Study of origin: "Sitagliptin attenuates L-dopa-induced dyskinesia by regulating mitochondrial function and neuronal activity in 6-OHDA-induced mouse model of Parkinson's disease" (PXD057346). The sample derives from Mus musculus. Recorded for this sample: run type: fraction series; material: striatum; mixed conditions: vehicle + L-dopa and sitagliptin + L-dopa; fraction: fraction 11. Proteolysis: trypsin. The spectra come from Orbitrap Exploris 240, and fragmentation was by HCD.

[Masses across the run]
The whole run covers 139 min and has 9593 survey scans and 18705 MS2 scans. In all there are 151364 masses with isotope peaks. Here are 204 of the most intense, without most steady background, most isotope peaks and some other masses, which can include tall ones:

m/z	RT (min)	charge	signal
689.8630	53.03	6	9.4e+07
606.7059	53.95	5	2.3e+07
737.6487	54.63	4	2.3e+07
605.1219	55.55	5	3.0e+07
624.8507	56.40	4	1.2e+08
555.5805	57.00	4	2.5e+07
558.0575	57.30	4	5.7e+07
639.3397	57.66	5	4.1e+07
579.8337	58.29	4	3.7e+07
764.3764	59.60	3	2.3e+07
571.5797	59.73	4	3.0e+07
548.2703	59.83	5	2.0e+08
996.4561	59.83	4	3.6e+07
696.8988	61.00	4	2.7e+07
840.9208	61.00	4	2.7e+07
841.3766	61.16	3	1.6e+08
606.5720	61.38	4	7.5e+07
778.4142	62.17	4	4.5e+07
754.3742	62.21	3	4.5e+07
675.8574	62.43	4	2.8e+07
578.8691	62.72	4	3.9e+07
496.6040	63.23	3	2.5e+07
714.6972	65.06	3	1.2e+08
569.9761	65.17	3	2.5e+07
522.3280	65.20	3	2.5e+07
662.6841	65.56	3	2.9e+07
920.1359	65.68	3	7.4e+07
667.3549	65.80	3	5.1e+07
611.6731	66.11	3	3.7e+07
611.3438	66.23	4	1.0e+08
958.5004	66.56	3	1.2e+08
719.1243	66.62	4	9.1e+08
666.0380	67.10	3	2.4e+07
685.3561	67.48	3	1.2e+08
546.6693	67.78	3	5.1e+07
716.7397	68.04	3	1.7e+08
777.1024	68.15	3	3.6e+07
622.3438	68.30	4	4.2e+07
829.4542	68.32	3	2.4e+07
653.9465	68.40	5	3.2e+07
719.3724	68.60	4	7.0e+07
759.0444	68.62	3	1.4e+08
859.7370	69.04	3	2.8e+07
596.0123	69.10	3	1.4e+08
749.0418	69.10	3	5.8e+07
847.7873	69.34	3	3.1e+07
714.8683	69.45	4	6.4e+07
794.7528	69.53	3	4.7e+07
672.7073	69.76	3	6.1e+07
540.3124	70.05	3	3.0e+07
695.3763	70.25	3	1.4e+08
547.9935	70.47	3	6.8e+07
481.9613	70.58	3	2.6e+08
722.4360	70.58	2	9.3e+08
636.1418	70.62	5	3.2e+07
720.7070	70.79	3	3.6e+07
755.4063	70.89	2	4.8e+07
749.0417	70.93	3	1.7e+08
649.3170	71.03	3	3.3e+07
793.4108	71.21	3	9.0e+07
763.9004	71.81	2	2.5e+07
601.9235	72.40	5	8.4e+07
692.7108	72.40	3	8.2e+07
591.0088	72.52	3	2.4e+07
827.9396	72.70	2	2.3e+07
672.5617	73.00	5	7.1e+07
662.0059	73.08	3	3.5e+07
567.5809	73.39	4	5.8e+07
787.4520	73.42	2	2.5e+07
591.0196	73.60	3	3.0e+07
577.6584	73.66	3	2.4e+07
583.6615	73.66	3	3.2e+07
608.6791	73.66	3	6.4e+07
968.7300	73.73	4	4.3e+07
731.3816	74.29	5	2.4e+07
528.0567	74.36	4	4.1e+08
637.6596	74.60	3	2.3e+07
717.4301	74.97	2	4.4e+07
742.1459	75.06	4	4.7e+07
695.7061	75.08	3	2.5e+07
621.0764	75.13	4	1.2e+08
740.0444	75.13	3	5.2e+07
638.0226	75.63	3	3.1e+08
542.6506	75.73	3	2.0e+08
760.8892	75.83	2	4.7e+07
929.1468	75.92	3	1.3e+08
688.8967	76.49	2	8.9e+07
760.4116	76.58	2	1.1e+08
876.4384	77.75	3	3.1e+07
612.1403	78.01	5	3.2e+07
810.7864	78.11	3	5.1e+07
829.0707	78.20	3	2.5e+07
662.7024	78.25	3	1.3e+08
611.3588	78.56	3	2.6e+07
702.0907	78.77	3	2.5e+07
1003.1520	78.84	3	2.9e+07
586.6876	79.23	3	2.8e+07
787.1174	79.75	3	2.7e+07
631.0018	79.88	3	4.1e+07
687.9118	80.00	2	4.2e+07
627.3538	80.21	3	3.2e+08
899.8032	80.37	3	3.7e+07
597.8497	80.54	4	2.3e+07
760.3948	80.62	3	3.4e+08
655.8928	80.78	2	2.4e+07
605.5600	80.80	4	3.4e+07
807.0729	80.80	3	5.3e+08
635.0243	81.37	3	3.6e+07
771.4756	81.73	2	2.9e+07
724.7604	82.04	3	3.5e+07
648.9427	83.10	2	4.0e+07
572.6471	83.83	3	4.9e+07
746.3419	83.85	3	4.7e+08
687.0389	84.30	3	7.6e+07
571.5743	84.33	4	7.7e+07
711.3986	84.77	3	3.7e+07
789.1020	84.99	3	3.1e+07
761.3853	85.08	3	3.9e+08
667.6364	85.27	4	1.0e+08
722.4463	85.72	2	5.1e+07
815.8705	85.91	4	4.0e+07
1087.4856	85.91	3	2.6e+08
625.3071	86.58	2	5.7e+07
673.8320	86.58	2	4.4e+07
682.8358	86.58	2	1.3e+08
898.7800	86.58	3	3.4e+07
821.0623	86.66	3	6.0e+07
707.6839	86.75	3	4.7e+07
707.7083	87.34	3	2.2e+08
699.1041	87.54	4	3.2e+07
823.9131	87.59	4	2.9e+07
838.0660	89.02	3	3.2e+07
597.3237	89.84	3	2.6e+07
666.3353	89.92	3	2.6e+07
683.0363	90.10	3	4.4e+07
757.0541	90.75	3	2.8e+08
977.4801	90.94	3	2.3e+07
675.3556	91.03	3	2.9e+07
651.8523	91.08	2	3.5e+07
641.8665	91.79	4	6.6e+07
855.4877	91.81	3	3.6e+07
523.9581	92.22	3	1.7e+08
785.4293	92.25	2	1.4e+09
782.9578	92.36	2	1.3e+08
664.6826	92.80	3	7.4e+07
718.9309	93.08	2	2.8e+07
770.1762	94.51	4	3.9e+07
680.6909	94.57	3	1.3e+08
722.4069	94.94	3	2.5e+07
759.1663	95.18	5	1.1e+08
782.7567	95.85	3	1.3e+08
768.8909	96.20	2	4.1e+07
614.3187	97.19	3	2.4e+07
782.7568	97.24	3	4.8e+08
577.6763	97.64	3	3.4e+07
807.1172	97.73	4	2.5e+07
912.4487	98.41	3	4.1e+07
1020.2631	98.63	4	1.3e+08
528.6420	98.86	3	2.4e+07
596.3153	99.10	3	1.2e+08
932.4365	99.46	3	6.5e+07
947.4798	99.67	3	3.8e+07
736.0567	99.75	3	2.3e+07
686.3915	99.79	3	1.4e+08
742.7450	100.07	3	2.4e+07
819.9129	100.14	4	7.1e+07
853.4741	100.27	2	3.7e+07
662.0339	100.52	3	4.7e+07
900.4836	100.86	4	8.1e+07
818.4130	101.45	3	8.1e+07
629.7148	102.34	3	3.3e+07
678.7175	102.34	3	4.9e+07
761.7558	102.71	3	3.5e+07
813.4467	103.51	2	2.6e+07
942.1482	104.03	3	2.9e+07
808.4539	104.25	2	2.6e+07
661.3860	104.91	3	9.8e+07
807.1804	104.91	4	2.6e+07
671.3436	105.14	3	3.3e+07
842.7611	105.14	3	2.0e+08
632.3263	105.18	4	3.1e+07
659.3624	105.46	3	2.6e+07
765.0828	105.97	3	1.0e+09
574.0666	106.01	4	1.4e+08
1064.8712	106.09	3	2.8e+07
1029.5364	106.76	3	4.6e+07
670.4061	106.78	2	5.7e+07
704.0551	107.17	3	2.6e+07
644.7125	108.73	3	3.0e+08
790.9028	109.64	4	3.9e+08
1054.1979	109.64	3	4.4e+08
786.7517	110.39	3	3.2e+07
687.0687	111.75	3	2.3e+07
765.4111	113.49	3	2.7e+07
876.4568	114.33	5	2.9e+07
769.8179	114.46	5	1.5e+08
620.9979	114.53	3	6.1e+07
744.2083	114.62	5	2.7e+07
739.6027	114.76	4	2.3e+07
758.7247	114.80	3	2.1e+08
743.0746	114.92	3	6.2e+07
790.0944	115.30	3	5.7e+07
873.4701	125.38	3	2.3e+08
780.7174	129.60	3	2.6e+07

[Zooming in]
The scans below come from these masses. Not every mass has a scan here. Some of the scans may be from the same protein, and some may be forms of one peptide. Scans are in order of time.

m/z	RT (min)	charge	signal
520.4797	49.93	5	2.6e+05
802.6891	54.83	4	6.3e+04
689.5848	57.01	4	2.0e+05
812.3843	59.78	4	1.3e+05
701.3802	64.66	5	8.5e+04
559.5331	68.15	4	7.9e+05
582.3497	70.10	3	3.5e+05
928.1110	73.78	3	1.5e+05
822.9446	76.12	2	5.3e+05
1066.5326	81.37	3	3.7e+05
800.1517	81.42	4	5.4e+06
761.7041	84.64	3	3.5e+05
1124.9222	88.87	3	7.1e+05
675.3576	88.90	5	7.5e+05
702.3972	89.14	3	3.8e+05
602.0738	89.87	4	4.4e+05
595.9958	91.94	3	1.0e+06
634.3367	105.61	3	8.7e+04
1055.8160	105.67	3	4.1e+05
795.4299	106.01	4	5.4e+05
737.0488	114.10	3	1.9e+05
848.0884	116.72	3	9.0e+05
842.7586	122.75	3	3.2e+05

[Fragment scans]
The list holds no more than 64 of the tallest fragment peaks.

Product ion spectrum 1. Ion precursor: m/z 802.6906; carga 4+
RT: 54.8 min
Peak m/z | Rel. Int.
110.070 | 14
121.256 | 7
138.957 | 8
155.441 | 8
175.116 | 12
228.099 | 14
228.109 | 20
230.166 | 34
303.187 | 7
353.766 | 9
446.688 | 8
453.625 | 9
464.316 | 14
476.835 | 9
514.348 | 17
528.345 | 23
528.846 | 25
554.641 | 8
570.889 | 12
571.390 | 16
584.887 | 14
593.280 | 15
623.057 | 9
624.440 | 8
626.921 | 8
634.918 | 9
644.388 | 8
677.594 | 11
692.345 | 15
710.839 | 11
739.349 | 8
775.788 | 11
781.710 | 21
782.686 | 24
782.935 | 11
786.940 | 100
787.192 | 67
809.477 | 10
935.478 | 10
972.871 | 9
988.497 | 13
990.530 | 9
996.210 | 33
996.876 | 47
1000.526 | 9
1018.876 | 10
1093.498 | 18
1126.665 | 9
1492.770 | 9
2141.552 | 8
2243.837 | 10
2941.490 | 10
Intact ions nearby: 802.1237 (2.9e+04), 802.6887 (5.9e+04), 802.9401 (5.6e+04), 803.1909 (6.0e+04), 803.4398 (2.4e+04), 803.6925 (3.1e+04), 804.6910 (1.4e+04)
Peak assignments: 175.116 y1 +R, 593.280 y5, 692.345 y6 +V, 464.316 b4++, 528.345 b5++ +Q, 584.887 b6++ +I, 230.166 whole tag, 528.846 b5++ 13C
Rank 1: (tmt)-IK(tmt)INQIQM(ox)K(tmt)ETVEEQVSTTER
Estimated probability: 0.90
Source protein: Cullin-4A (Cul4a, Q3TCH7)

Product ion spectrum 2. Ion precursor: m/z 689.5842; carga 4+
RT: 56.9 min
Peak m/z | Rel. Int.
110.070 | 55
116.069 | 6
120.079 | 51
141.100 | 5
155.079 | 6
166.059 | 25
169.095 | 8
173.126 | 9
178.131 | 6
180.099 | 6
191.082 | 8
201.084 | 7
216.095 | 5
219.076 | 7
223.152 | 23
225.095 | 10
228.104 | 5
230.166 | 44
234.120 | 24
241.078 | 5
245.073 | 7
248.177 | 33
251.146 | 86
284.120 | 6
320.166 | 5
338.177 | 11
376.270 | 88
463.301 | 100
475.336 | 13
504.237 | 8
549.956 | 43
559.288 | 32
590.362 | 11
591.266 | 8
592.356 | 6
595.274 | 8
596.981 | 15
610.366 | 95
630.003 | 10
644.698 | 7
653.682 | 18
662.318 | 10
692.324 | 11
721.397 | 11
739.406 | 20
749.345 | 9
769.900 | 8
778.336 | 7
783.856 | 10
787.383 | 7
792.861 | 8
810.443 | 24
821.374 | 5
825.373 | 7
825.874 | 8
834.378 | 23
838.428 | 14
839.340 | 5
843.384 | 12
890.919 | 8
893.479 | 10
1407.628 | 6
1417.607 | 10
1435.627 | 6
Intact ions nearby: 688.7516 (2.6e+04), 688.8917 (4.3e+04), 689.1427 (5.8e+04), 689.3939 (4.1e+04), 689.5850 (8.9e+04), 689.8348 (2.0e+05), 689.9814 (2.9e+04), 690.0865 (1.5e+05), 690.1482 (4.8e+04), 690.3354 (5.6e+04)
Peak assignments: 376.270 y1 +K(tmt), 463.301 y2 +S, 610.366 y3 +F, 739.406 y4 +E, 810.443 y5 +A, 251.146 b2 +LH, 338.177 b3 +S, 595.274 b5 +QE, 839.340 b7 +ED, 692.324 b11++, 749.345 b12++ +N, 792.861 b13++ +S, 843.384 b14++ +T, 592.356 y3-H2O, 721.397 y4-H2O, 893.479 y6-CH4SO, 320.166 b3-H2O, 783.856 b13-H2O++, 834.378 b14-H2O++, 890.919 b15-H2O++, 223.152 a2, 191.082 internal-M(ox)A-CO, 201.084 internal-AE, 216.095 internal-SQ, 219.076 internal-M(ox)A, 225.095 internal-HS, 245.073 internal-ED, 110.070 immonium H, 120.079 immonium F, 230.166 whole tag
Rank 1: LHSQEEDFRLQNSTLM(ox)AEFSK(tmt)
Estimated probability: 0.99
Source protein: GRIP1-associated protein 1 (Gripap1, Q8VD04)

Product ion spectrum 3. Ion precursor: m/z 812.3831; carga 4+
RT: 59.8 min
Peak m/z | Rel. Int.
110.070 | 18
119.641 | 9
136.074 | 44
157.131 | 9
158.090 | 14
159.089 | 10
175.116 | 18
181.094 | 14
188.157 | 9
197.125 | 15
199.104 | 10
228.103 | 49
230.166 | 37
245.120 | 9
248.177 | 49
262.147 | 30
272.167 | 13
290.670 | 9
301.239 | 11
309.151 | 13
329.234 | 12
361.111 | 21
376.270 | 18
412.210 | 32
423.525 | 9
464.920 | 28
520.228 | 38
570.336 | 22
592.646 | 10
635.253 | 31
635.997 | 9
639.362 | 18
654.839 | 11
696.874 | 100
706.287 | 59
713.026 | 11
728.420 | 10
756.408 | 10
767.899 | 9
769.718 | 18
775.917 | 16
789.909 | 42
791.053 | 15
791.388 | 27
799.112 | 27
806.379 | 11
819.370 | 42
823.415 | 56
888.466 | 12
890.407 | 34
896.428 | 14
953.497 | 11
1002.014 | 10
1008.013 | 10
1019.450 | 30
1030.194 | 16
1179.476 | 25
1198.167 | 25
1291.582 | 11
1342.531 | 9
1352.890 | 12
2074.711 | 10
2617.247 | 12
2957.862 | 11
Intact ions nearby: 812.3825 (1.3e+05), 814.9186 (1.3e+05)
Peak assignments: 175.116 y1 +R, 262.147 y2 +S, 520.228 y4 +EE, 635.253 y5 +D, 706.287 y6 +A, 819.370 y7 +L, 890.407 y8 +A, 1019.450 y9 +E, 1179.476 y10 +C(cam), 1342.531 y11 +Y, 329.234 b1 +(tmt)-V, 290.670 b3++ +HN, 823.415 b5 +QD, 412.210 b5++, 639.362 b7++ +PK(tmt), 696.874 b8++ +D, 464.920 b8+++, 789.909 b9++ +W, 158.090 y1-NH3, 245.120 y2-NH3, 301.239 a1, 181.094 internal-PT-H2O, 199.104 internal-PT, 361.111 internal-C(cam)EA, 570.336 internal-DPK(tmt), 756.408 internal-PK(tmt)DW, 110.070 immonium H, 136.074 immonium Y, 159.089 immonium W, 230.166 whole tag
Rank 1: (tmt)-VHNQDPK(tmt)DWPTQYC(cam)EALADEESR
Estimated probability: 0.99
Source protein: Non-structural maintenance of chromosomes element 3 homolog (Nsmce3, Q9CPR8)

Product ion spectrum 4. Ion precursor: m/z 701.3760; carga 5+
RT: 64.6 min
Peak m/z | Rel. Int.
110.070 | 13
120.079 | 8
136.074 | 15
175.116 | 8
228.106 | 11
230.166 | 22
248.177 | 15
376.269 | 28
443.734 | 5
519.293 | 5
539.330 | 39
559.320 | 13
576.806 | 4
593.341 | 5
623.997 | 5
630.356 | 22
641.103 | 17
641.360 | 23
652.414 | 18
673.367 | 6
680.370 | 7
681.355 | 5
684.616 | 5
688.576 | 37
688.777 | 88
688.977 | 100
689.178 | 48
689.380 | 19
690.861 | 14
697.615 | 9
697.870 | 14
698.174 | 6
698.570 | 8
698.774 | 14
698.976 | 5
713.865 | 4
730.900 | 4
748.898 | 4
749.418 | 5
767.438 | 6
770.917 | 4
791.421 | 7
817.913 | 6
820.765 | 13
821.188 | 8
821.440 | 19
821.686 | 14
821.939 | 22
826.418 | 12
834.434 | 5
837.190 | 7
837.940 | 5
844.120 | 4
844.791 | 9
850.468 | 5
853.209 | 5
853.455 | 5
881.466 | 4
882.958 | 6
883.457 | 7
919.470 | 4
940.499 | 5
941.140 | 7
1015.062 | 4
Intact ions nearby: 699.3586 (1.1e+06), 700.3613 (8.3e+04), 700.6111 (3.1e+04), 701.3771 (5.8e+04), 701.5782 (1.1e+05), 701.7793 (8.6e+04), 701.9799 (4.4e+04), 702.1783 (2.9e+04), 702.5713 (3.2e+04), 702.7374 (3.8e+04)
Peak assignments: no ion series assigned
Rank 1: unassigned

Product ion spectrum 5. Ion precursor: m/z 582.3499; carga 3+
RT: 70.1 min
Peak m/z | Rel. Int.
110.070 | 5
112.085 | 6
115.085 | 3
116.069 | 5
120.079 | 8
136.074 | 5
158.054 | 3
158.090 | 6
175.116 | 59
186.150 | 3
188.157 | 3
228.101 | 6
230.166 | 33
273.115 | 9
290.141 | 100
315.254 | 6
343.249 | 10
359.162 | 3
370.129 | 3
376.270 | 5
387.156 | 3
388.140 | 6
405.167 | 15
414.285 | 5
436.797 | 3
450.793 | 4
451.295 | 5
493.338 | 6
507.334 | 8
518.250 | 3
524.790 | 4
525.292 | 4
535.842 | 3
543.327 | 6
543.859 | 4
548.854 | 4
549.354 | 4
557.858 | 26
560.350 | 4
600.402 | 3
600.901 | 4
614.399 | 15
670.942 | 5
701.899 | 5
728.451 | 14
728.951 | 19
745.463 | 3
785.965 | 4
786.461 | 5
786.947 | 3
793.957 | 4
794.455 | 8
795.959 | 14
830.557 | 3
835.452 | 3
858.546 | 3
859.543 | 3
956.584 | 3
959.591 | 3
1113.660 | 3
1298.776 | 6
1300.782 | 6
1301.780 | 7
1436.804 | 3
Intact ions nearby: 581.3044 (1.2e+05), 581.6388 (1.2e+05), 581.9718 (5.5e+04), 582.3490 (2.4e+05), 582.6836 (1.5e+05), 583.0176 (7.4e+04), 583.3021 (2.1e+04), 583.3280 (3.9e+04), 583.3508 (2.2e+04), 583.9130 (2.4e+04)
Peak assignments: 175.116 y1 +R, 290.141 y2 +D, 405.167 y3 +N(deam), 518.250 y4 +L, 701.899 y10++, 343.249 b1 +(tmt)-L, 414.285 b2 +A, 543.327 b3 +E, 450.793 b4++ +K(tmt), 507.334 b5++ +L, 557.858 b6++ +T, 614.399 b7++ +I, 670.942 b8++ +L, 728.451 b9++ +N(deam), 785.965 b10++ +D, 158.090 y1-NH3, 273.115 y2-NH3, 387.156 y3-H2O, 388.140 y3-NH3, 548.854 b6-H2O++, 315.254 a1, 112.085 immonium R-NH3, 230.166 whole tag, 451.295 b4++ 13C, 549.354 b6-H2O++ 13C, 728.951 b9++ 13C, 786.461 b10++ 13C
Rank 1: (tmt)-LAEK(tmt)LTILN(deam)DR
Estimated probability: 0.99
Source protein: Nck-associated protein 1 (Nckap1, P28660) (or a close relative)

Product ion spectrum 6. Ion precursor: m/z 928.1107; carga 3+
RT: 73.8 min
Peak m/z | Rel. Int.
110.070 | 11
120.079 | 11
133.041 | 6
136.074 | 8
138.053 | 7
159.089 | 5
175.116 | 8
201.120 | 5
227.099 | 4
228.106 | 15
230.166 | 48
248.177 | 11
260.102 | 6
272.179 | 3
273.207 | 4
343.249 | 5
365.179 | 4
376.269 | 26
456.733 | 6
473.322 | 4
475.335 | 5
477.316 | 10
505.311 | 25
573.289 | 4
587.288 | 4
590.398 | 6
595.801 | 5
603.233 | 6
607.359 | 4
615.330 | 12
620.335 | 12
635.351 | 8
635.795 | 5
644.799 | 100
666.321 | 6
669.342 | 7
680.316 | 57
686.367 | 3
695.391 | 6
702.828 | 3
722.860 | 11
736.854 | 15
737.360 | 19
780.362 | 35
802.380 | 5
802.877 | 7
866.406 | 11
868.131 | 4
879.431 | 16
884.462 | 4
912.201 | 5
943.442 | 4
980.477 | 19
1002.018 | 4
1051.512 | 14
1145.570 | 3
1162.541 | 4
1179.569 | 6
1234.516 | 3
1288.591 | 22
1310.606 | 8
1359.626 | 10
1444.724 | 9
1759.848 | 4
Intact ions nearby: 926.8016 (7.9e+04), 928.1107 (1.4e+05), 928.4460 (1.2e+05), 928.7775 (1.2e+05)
Peak assignments: 376.269 y1 +K(tmt), 505.311 y2 +E, 620.335 y3 +D, 780.362 y4 +C(cam), 879.431 y5 +V, 980.477 y6 +T, 1051.512 y7 +A, 1179.569 y8 +Q, 1310.606 y9 +M, 615.330 b3 +(tmt)-NRD, 686.367 b4 +A, 456.733 b6++ +PE, 587.288 b9++ +GGF, 1288.591 b10 +D, 644.799 b10++, 1359.626 b11 +A, 680.316 b11++, 736.854 b12++ +I, 802.380 b13++ +M, 866.406 b14++ +Q, 1162.541 y8-NH3, 669.342 b4-NH3, 635.795 b10-H2O++, 943.442 b16-H2O++, 201.120 internal-TV, 227.099 internal-PE, 260.102 internal-MQ, 603.233 internal-PEGGFD, 120.079 immonium F, 133.041 immonium C(cam), 230.166 whole tag, 737.360 b12++ 13C, 802.877 b13++ 13C
Rank 1: (tmt)-NRDAPEGGFDAIMQATVC(cam)DEK(tmt)
Estimated probability: 0.99
Source protein: Integrin beta-3 (Itgb3, O54890)

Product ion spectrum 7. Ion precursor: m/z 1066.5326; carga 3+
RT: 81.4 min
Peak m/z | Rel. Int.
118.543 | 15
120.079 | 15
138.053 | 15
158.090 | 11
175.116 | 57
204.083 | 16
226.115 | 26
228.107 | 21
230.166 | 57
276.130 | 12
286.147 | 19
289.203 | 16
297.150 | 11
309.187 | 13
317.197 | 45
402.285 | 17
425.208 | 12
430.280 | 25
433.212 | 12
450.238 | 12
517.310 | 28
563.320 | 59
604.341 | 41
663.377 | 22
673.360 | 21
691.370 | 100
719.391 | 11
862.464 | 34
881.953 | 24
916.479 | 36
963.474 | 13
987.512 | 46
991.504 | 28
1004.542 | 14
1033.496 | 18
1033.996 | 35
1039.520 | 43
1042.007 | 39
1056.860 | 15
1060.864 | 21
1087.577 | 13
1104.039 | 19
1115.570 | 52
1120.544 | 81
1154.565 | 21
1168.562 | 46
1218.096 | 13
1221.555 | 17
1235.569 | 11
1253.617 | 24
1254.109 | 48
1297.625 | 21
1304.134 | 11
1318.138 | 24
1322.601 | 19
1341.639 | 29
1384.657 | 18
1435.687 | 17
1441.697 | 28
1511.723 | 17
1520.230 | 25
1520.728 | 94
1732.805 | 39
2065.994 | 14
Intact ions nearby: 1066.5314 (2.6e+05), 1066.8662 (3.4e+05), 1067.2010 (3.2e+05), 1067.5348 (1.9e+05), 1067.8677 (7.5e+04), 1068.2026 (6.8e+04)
Peak assignments: 175.116 y1 +R, 450.238 y3 +FQ, 563.320 y4 +L, 862.464 y7 +VAE, 991.504 y8 +E, 1120.544 y9 +E, 1235.569 y10 +D, 1322.601 y11 +S, 1435.687 y12 +L, 1732.805 y15 +PAE, 1042.007 y18++ +PPR, 1254.109 y22++, 1297.625 y23++ +S, 1384.657 y25++ +SS, 317.197 b1 +(tmt)-S, 430.280 b2 +L, 517.310 b3 +S, 604.341 b4 +S, 691.370 b5 +S, 916.479 b7 +PQ, 987.512 b8 +A, 1115.570 b9 +Q, 881.953 b15++, 1039.520 b18++ +LSD, 1104.039 b19++ +E, 1168.562 b20++ +E, 1218.096 b21++ +V, 1253.617 b22++ +A, 1318.138 b23++ +E, 158.090 y1-NH3, 286.147 y2-NH3, 433.212 y3-NH3, 2065.994 y18-NH3, 1033.496 y18-NH3++, 673.360 b5-H2O, 289.203 a1, 402.285 a2, 663.377 a5, 1087.577 a9, 226.115 internal-PQ, 276.130 internal-FQ, 297.150 internal-PQA, 425.208 internal-PQAQ, 120.079 immonium F, 230.166 whole tag, 1033.996 y18-NH3++ 13C
Rank 1: (tmt)-SLSSSPQAQPPRPAELSDEEVAELFQR
Estimated probability: 0.99
Source protein: GRIP1-associated protein 1 (Gripap1, Q8VD04)

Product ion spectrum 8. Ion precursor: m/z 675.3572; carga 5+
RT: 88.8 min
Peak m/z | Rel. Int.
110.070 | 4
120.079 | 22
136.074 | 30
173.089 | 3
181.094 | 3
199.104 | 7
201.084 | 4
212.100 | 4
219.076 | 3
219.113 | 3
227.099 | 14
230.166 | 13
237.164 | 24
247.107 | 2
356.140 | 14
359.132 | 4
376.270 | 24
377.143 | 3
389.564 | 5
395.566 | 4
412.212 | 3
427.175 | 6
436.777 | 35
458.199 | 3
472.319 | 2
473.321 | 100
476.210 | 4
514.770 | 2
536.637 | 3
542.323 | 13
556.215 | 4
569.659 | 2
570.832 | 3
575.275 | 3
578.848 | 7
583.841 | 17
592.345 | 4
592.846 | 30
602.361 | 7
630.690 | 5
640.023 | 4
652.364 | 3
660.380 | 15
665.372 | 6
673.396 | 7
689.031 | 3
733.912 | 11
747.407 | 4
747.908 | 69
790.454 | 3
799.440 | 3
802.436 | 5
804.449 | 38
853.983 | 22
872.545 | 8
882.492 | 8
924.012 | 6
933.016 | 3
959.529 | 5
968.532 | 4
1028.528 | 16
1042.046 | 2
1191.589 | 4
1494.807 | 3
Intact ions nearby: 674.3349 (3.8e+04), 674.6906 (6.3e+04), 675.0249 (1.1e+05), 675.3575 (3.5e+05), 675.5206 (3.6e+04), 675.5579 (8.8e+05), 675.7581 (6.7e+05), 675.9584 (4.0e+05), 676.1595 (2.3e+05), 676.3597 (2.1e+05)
Peak assignments: 376.270 y1 +K(tmt), 473.321 y2 +P, 237.164 y2++, 602.361 y3 +E, 673.396 y4 +A, 802.436 y5 +E, 1028.528 y7 +PE, 514.770 y7++, 1191.589 y8 +Y, 872.545 b4, 436.777 b4++, 542.323 b6++ +PN, 592.846 b7++ +T, 1494.807 b9 +YF, 747.908 b9++, 804.449 b10++ +I, 853.983 b11++ +V, 882.492 b12++ +G, 933.016 b13++ +T, 968.532 b14++ +A, 1042.046 b15++ +M(ox), 583.841 b7-H2O++, 665.372 b8-H2O++, 924.012 b13-H2O++, 959.529 b14-H2O++, 173.089 internal-TA, 199.104 internal-PE-CO, 201.084 internal-EA, 212.100 internal-PN, 219.076 internal-AM(ox), 219.113 internal-M(ox)V-CO, 227.099 internal-PE, 247.107 internal-M(ox)V, 356.140 internal-PEE, 377.143 internal-GTAM(ox), 427.175 internal-PEEA, 556.215 internal-PEEAE, 120.079 immonium F, 136.074 immonium Y, 230.166 whole tag
Rank 1: (tmt)-LGK(tmt)DPNTYFIVGTAM(ox)VYPEEAEPK(tmt)
Estimated probability: 0.99
Source protein: DNA damage-binding protein 1 (Ddb1, Q3U1J4)

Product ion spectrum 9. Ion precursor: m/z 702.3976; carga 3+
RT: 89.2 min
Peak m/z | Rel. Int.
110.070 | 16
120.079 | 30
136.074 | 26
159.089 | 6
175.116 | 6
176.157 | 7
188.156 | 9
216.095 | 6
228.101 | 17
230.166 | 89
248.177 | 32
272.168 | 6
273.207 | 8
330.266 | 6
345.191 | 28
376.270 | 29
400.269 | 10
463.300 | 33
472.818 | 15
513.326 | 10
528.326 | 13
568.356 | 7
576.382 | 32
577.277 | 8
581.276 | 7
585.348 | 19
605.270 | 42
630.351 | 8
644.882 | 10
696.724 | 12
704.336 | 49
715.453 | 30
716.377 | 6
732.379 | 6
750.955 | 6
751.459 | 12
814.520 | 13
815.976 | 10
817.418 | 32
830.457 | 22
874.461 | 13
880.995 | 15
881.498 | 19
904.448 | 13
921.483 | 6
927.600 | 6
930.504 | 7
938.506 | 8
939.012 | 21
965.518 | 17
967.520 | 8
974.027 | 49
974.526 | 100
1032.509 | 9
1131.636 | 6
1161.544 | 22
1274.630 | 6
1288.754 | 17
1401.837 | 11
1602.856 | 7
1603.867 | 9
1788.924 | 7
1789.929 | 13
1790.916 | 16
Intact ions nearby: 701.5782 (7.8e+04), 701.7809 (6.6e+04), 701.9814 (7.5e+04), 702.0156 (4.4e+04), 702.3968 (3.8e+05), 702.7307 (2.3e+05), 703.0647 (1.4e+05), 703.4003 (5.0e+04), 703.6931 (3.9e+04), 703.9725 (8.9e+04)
Peak assignments: 376.270 y1 +K(tmt), 463.300 y2 +S, 576.382 y3 +L, 472.818 y6++ +IVR, 1288.754 y9 +SQE, 644.882 y9++, 1401.837 y10 +L, 750.955 y11++ +V, 880.995 y13++ +ME, 345.191 b1 +(tmt)-D, 605.270 b3 +ME, 704.336 b4 +V, 817.418 b5 +L, 904.448 b6 +S, 1032.509 b7 +Q, 1161.544 b8 +E, 1274.630 b9 +I, 715.453 y4-NH3, 814.520 y5-NH3, 927.600 y6-NH3, 577.277 a3, 696.724 precursor-NH3+++, 230.166 whole tag, 881.498 y13++ 13C
Rank 1: (tmt)-DMEVLSQEIVRLSK(tmt)
Estimated probability: 0.99
Source protein: GRIP1-associated protein 1 (Gripap1, Q8VD04)

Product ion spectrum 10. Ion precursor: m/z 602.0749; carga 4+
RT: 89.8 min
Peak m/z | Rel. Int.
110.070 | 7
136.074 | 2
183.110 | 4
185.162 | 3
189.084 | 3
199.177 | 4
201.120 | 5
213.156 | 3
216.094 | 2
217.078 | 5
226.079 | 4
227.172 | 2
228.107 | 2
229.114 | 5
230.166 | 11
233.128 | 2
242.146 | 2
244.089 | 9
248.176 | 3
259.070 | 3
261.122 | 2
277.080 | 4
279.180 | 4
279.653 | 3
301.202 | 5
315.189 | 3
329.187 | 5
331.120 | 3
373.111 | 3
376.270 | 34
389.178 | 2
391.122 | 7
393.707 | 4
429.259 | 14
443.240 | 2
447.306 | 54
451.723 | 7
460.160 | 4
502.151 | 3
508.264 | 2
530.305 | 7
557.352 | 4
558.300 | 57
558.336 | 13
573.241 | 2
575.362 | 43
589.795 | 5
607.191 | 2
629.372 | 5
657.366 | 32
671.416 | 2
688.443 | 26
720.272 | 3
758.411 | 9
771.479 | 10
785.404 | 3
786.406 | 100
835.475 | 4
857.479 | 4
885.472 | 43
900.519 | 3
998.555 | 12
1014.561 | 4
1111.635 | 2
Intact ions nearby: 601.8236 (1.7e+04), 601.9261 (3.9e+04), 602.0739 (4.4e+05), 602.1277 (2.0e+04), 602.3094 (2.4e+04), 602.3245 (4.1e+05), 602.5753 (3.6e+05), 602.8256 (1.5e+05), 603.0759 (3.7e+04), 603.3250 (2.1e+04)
Peak assignments: 376.270 y1 +K(tmt), 447.306 y2 +A, 575.362 y3 +Q, 688.443 y4 +L, 835.475 y5 +M(ox), 301.202 b1 +(tmt)-A, 429.259 b2 +Q, 558.300 b3 +E, 657.366 b4 +V, 786.406 b5 +E, 885.472 b6 +V, 998.555 b7 +L, 1111.635 b8 +L, 557.352 y3-H2O, 558.336 y3-NH3, 671.416 y4-NH3, 771.479 y5-CH4SO, 900.519 y6-CH4SO, 1014.561 y7-CH4SO, 530.305 a3, 629.372 a4, 758.411 a5, 857.479 a6, 183.110 internal-LS-H2O, 185.162 internal-VL-CO, 189.084 internal-SE-CO, 199.177 internal-LL-CO, 201.120 internal-LS, 213.156 internal-VL, 216.094 internal-EN-CO, 217.078 internal-SE, 226.079 internal-EN-H2O, 227.172 internal-LL, 229.114 internal-EV, 233.128 internal-M(ox)L-CO, 242.146 internal-LQ, 244.089 internal-EN, 259.070 internal-EM(ox)-H2O, 261.122 internal-M(ox)L, 277.080 internal-EM(ox), 331.120 internal-SEN, 373.111 internal-NEM(ox)-H2O, 389.178 internal-M(ox)LQ, 391.122 internal-NEM(ox), 443.240 internal-LLSE, 460.160 internal-SENE, 230.166 whole tag
Rank 1: (tmt)-AQEVEVLLSENEM(ox)LQAK(tmt)
Estimated probability: 0.99
Source protein: GRIP1-associated protein 1 (Gripap1, Q8VD04)

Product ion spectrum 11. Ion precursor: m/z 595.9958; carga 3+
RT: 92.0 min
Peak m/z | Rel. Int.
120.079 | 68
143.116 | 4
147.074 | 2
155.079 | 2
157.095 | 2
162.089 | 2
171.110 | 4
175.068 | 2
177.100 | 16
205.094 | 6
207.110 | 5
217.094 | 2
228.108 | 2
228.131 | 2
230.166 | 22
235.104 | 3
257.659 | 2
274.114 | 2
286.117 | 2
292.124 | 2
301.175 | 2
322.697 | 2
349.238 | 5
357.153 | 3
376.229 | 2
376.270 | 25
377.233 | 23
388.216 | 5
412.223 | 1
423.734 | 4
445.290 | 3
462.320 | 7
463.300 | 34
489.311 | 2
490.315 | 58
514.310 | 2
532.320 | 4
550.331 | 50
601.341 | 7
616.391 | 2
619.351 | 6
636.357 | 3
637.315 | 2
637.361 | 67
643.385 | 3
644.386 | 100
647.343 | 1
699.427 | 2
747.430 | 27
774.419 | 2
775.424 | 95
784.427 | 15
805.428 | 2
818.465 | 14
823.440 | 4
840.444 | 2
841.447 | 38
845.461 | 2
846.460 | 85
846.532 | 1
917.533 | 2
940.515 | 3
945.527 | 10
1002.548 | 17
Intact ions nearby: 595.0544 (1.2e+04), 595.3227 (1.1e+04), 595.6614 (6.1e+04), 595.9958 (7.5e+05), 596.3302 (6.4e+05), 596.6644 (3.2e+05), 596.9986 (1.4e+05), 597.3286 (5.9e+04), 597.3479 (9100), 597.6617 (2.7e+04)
Peak assignments: 376.270 y1 +K(tmt), 463.300 y2 +S, 550.331 y3 +S, 637.361 y4 +S, 784.427 y5 +F, 841.447 y6 +G, 940.515 y7 +V, 377.233 b1 +(tmt)-F, 490.315 b2 +L, 644.386 b4 +PG, 775.424 b5 +M, 846.460 b6 +A, 945.527 b7 +V, 1002.548 b8 +G, 445.290 y2-H2O, 532.320 y3-H2O, 619.351 y4-H2O, 823.440 y6-H2O, 412.223 y6-H2O++, 349.238 a1, 462.320 a2, 616.391 a4, 747.430 a5, 818.465 a6, 917.533 a7, 143.116 internal-AV-CO, 147.074 internal-SS-CO, 155.079 internal-PG, 157.095 internal-VG, 171.110 internal-AV, 175.068 internal-SS, 177.100 internal-GF-CO, 205.094 internal-GF, 207.110 internal-FS-CO, 217.094 internal-FS-H2O, 228.131 internal-AVG, 235.104 internal-FS, 274.114 internal-GFS-H2O, 286.117 internal-PGM, 292.124 internal-GFS, 357.153 internal-PGMA, 120.079 immonium F, 230.166 whole tag
Rank 1: (tmt)-FLPGMAVGFSSSK(tmt)
Estimated probability: 0.99
Source protein: Spermidine synthase (Srm, Q64674)

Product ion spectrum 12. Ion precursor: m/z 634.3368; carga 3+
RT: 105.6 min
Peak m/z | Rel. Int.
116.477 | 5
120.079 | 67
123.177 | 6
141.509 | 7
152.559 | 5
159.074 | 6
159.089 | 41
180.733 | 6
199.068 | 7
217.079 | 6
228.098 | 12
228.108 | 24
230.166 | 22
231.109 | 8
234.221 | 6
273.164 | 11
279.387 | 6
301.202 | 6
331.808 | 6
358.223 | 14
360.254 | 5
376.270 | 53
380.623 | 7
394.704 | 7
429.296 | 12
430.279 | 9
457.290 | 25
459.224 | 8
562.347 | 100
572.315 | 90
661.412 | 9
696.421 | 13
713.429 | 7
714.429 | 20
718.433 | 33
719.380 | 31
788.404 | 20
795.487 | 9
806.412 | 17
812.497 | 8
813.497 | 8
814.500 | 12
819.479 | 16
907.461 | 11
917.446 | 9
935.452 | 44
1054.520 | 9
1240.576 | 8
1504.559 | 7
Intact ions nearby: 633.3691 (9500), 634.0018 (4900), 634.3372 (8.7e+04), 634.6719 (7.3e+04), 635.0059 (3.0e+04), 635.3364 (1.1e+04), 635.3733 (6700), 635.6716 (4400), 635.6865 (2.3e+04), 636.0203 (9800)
Peak assignments: 376.270 y1 +K(tmt), 562.347 y2 +W, 661.412 y3 +V, 718.433 y4 +G, 819.479 y5 +T, 301.202 b1 +(tmt)-A, 358.223 b2 +G, 457.290 b3 +V, 572.315 b4 +N(deam), 719.380 b5 +F, 806.412 b6 +S, 935.452 b7 +E, 1240.576 b10 +FTG, 273.164 y2-NH3++, 788.404 b6-H2O, 917.446 b7-H2O, 429.296 a3, 907.461 a7, 159.074 internal-TG, 199.068 internal-SE-H2O, 217.079 internal-SE, 120.079 immonium F, 159.089 immonium W, 230.166 whole tag
Rank 1: (tmt)-AGVN(deam)FSEFTGVWK(tmt)
Estimated probability: 0.99
Source protein: Programmed cell death protein 6 (Pdcd6, P12815)

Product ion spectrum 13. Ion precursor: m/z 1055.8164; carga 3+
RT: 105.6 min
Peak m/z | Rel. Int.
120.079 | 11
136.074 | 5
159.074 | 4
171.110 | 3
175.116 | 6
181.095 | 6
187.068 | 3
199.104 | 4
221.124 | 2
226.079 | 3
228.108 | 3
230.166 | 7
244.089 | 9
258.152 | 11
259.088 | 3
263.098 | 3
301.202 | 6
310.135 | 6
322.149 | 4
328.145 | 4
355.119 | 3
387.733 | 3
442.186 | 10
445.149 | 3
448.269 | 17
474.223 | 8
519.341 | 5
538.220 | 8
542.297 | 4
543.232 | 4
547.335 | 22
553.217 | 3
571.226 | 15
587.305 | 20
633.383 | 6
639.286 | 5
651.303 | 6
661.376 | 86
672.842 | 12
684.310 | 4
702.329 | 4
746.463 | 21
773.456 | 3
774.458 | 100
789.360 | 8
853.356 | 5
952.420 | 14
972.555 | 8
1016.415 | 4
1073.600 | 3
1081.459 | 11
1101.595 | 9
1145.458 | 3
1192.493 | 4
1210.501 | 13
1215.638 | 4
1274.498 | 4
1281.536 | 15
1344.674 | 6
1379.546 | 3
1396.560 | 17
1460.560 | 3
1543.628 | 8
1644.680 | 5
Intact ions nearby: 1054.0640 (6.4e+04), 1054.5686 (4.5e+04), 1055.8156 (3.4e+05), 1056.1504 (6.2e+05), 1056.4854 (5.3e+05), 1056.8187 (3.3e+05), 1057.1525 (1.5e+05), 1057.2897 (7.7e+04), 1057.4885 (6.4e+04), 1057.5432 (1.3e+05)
Peak assignments: no ion series assigned
Rank 1: not identified

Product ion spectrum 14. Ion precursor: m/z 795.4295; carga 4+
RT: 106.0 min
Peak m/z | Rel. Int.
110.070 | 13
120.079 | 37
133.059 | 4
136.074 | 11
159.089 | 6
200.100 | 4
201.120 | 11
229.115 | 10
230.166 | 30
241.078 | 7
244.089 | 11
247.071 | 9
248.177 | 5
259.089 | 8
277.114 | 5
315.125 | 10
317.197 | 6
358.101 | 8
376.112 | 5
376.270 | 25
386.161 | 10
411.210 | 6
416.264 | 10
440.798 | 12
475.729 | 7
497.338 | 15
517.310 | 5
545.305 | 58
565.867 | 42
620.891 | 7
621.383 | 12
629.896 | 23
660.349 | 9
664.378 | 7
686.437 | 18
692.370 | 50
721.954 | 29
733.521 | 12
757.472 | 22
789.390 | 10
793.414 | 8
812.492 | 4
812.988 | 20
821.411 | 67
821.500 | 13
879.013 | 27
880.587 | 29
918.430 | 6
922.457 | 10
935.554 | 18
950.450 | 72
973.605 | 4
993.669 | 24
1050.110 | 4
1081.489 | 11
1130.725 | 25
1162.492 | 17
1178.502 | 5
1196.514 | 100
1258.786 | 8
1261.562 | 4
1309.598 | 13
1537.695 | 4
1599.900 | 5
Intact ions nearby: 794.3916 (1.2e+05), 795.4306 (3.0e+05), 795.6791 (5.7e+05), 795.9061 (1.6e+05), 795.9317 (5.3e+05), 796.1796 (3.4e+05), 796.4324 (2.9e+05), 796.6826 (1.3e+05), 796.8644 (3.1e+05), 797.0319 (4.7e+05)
Peak assignments: 376.270 y1 +K(tmt), 733.521 y2 +K(tmt), 880.587 y3 +F, 440.798 y3++, 993.669 y4 +L, 497.338 y4++, 1130.725 y5 +H, 565.867 y5++, 1258.786 y6 +Q, 629.896 y6++, 686.437 y7++ +L, 721.954 y8++ +A, 757.472 y9++ +A, 821.500 y10++ +Q, 879.013 y11++ +D, 935.554 y12++ +L, 317.197 b1 +(tmt)-S, 416.264 b2 +V, 545.305 b3 +E, 692.370 b4 +F, 821.411 b5 +E, 950.450 b6 +E, 1081.489 b7 +M, 1196.514 b8 +D, 1309.598 b9 +I, 1537.695 b11 +LD, 621.383 y6-NH3++, 812.988 y10-NH3++, 1178.502 b8-H2O, 517.310 a3, 664.378 a4, 793.414 a5, 922.457 a6, 200.100 internal-QA, 201.120 internal-VE-CO, 229.115 internal-VE, 241.078 internal-EE-H2O, 244.089 internal-DQ, 247.071 internal-MD, 259.089 internal-EE, 277.114 internal-EF, 315.125 internal-DQA, 358.101 internal-EMD-H2O, 376.112 internal-EMD, 386.161 internal-DQAA, 110.070 immonium H, 120.079 immonium F, 230.166 whole tag
Rank 1: (tmt)-SVEFEEMDILDQAALQHLFK(tmt)K(tmt)
Estimated probability: 0.99
Source protein: UDP-glucose 4-epimerase (Gale, Q8R059)

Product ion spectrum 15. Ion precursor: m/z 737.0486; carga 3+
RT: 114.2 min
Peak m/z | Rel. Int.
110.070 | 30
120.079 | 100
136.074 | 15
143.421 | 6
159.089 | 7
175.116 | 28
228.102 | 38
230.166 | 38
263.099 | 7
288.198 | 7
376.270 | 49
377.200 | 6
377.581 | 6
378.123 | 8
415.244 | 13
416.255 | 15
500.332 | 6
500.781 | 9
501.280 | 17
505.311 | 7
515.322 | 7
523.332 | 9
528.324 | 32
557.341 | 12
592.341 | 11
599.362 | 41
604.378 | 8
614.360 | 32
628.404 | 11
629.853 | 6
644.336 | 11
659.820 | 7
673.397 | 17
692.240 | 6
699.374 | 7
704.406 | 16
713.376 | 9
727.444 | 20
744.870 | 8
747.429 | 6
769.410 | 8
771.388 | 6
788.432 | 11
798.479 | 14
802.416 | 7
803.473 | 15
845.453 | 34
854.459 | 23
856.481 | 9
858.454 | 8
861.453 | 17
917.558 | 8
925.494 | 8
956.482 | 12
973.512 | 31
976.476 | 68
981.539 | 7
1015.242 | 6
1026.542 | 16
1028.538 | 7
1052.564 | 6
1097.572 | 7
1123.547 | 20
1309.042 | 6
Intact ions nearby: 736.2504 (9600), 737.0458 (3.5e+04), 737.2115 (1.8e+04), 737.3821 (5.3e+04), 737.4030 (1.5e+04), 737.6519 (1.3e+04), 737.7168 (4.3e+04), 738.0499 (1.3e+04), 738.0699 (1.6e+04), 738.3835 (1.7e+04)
Peak assignments: 175.116 y1 +R, 416.255 y3 +LQ, 515.322 y4 +V, 628.404 y5 +I, 788.432 y6 +C(cam), 845.453 y7 +G, 973.512 y8 +Q, 415.244 b2 +(tmt)-GQ, 528.324 b3 +I, 599.362 b4 +A, 861.453 b6 +FD, 976.476 b7 +D, 1123.547 b8 +F, 956.482 y8-NH3, 500.332 a3, 263.099 internal-FD, 378.123 internal-FDD, 120.079 immonium F, 230.166 whole tag
Rank 1: (tmt)-GQIAFDDFIQGC(cam)IVLQR
Estimated probability: 0.99
Source protein: Programmed cell death protein 6 (Pdcd6, P12815)
Apparently also in the isolation window: (tmt)-LVDFVIHFM(ox)EEIDK(tmt) (3+, m/z 737.06): 376.270 y1, 557.341 b3, 604.378 y3, 704.406 b4, 803.473 b5

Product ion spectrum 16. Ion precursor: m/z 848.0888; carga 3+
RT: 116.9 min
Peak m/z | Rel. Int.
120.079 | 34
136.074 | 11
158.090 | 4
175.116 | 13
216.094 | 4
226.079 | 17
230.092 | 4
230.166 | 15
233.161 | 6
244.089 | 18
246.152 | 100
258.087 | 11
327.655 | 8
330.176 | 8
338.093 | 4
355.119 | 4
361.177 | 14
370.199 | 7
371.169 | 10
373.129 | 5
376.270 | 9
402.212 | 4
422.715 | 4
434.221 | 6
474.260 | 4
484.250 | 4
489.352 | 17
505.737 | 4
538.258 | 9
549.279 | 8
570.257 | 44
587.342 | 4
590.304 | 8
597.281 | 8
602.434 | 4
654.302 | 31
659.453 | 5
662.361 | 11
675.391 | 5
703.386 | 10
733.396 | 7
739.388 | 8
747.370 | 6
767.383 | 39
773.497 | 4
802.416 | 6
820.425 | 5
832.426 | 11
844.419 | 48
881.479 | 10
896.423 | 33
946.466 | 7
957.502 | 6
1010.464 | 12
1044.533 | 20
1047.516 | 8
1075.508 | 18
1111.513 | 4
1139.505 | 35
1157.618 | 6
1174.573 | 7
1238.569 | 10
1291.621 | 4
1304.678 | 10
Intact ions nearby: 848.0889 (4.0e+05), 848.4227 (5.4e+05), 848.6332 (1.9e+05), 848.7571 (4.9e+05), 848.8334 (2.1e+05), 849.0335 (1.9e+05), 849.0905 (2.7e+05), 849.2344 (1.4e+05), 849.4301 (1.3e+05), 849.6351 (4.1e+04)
Peak assignments: 175.116 y1 +R, 246.152 y2 +A, 361.177 y3 +N(deam), 474.260 y4 +L, 587.342 y5 +I, 747.370 y6 +C(cam), 844.419 y7 +P, 422.715 y7++, 957.502 y8 +L, 1044.533 y9 +S, 1157.618 y10 +L, 1304.678 y11 +F, 434.221 b2 +(tmt)-GM(ox), 597.281 b3 +Y, 654.302 b4 +G, 767.383 b5 +I, 896.423 b6 +E, 1010.464 b7 +N, 1139.505 b8 +E, 1238.569 b9 +V, 158.090 y1-NH3, 590.304 b4-CH4SO, 703.386 b5-CH4SO, 832.426 b6-CH4SO, 946.466 b7-CH4SO, 1075.508 b8-CH4SO, 1174.573 b9-CH4SO, 739.388 a5, 1111.513 a8, 216.094 internal-EN-CO, 226.079 internal-EN-H2O, 230.092 internal-PC(cam)-CO, 244.089 internal-EN, 258.087 internal-PC(cam), 355.119 internal-ENE-H2O, 371.169 internal-LPC(cam), 373.129 internal-ENE, 484.250 internal-LPC(cam)I, 120.079 immonium F, 136.074 immonium Y, 230.166 whole tag
Rank 1: (tmt)-GM(ox)YGIENEVFLSLPC(cam)ILN(deam)AR
Estimated probability: 0.99
Source protein: L-lactate dehydrogenase B chain (Ldhb, P16125)

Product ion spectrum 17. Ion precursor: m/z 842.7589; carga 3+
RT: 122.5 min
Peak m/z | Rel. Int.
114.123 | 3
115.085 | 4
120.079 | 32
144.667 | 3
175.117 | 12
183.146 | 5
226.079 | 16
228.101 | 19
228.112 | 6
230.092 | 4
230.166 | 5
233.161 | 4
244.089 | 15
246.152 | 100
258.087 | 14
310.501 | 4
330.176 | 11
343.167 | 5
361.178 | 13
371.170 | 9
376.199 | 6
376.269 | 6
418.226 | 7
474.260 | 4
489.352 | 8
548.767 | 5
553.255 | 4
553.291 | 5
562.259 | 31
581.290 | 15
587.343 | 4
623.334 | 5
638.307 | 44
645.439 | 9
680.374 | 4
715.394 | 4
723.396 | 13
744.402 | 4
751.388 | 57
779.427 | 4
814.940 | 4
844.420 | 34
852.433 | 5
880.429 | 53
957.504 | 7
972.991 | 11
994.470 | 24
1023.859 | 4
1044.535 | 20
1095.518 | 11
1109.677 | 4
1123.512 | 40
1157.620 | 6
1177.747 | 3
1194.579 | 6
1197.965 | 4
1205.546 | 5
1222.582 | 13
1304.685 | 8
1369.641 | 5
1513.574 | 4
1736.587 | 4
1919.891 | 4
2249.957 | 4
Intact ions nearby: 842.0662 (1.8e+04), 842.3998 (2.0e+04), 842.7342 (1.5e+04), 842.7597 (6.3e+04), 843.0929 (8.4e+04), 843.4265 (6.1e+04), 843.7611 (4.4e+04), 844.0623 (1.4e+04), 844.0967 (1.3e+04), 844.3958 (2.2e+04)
Against scan 16, the neutral mass is about 15.99 Da lighter. Shared peaks include that scan's y3, y4, y5, y7, y8, y9, y10 and y11. Moved by the same mass: that scan's b2 to 418.226, b3 to 581.290, b4 to 638.307, b5 to 751.388, b6 to 880.429.
Peak assignments: 175.117 y1 +R, 246.152 y2 +A, 361.178 y3 +N(deam), 474.260 y4 +L, 587.343 y5 +I, 844.420 y7 +PC(cam), 957.504 y8 +L, 1044.535 y9 +S, 1157.620 y10 +L, 1304.685 y11 +F, 418.226 b2 +(tmt)-GM, 581.290 b3 +Y, 638.307 b4 +G, 751.388 b5 +I, 880.429 b6 +E, 994.470 b7 +N, 1123.512 b8 +E, 1222.582 b9 +V, 1369.641 b10 +F, 343.167 y3-H2O, 1205.546 b9-NH3, 553.291 a3, 723.396 a5, 852.433 a6, 1095.518 a8, 1194.579 a9, 226.079 internal-EN-H2O, 230.092 internal-PC(cam)-CO, 244.089 internal-EN, 258.087 internal-PC(cam), 371.170 internal-LPC(cam), 120.079 immonium F, 230.166 whole tag
Rank 1: (tmt)-GMYGIENEVFLSLPC(cam)ILN(deam)AR
Estimated probability: 0.99
Source protein: L-lactate dehydrogenase B chain (Ldhb, P16125)

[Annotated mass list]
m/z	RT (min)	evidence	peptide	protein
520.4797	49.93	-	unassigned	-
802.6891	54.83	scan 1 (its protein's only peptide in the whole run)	(tmt)-IK(tmt)INQIQM(ox)K(tmt)ETVEEQVSTTER	Cul4a (rests on one peptide)
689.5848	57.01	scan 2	LHSQEEDFRLQNSTLM(ox)AEFSK(tmt)	Gripap1
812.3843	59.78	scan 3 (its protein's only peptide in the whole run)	(tmt)-VHNQDPK(tmt)DWPTQYC(cam)EALADEESR	Nsmce3 (rests on one peptide)
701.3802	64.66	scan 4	unassigned	-
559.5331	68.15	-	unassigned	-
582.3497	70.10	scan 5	(tmt)-LAEK(tmt)LTILN(deam)DR	Nckap1 (or a close relative)
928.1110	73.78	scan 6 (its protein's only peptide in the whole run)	(tmt)-NRDAPEGGFDAIMQATVC(cam)DEK(tmt)	Itgb3 (rests on one peptide)
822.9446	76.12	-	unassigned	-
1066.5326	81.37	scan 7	(tmt)-SLSSSPQAQPPRPAELSDEEVAELFQR	Gripap1
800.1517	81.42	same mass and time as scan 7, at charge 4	(tmt)-SLSSSPQAQPPRPAELSDEEVAELFQR	Gripap1
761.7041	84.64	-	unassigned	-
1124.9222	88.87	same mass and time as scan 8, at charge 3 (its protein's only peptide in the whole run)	(tmt)-LGK(tmt)DPNTYFIVGTAM(ox)VYPEEAEPK(tmt)	Ddb1 (rests on one peptide)
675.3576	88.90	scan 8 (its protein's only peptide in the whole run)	(tmt)-LGK(tmt)DPNTYFIVGTAM(ox)VYPEEAEPK(tmt)	Ddb1 (rests on one peptide)
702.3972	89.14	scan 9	(tmt)-DMEVLSQEIVRLSK(tmt)	Gripap1
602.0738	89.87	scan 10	(tmt)-AQEVEVLLSENEM(ox)LQAK(tmt)	Gripap1
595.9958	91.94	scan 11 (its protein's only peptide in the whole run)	(tmt)-FLPGMAVGFSSSK(tmt)	Srm (rests on one peptide)
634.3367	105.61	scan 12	(tmt)-AGVN(deam)FSEFTGVWK(tmt)	Pdcd6
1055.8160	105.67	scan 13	unassigned	-
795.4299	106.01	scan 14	(tmt)-SVEFEEMDILDQAALQHLFK(tmt)K(tmt)	Gale
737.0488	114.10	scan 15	(tmt)-GQIAFDDFIQGC(cam)IVLQR	Pdcd6
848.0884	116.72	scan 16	(tmt)-GM(ox)YGIENEVFLSLPC(cam)ILN(deam)AR	Ldhb
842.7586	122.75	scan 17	(tmt)-GMYGIENEVFLSLPC(cam)ILN(deam)AR	Ldhb

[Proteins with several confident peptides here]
- Scans 2, 7, 9 and 10: 4 peptides of GRIP1-associated protein 1 (Gripap1, Q8VD04). These scans cover residues 65-102, 653-679 and 777-790 of its 806 residues.
- Scans 12 and 15: 2 peptides of Programmed cell death protein 6 (Pdcd6, P12815). These scans cover residues 78-90 and 144-160 of its 191 residues.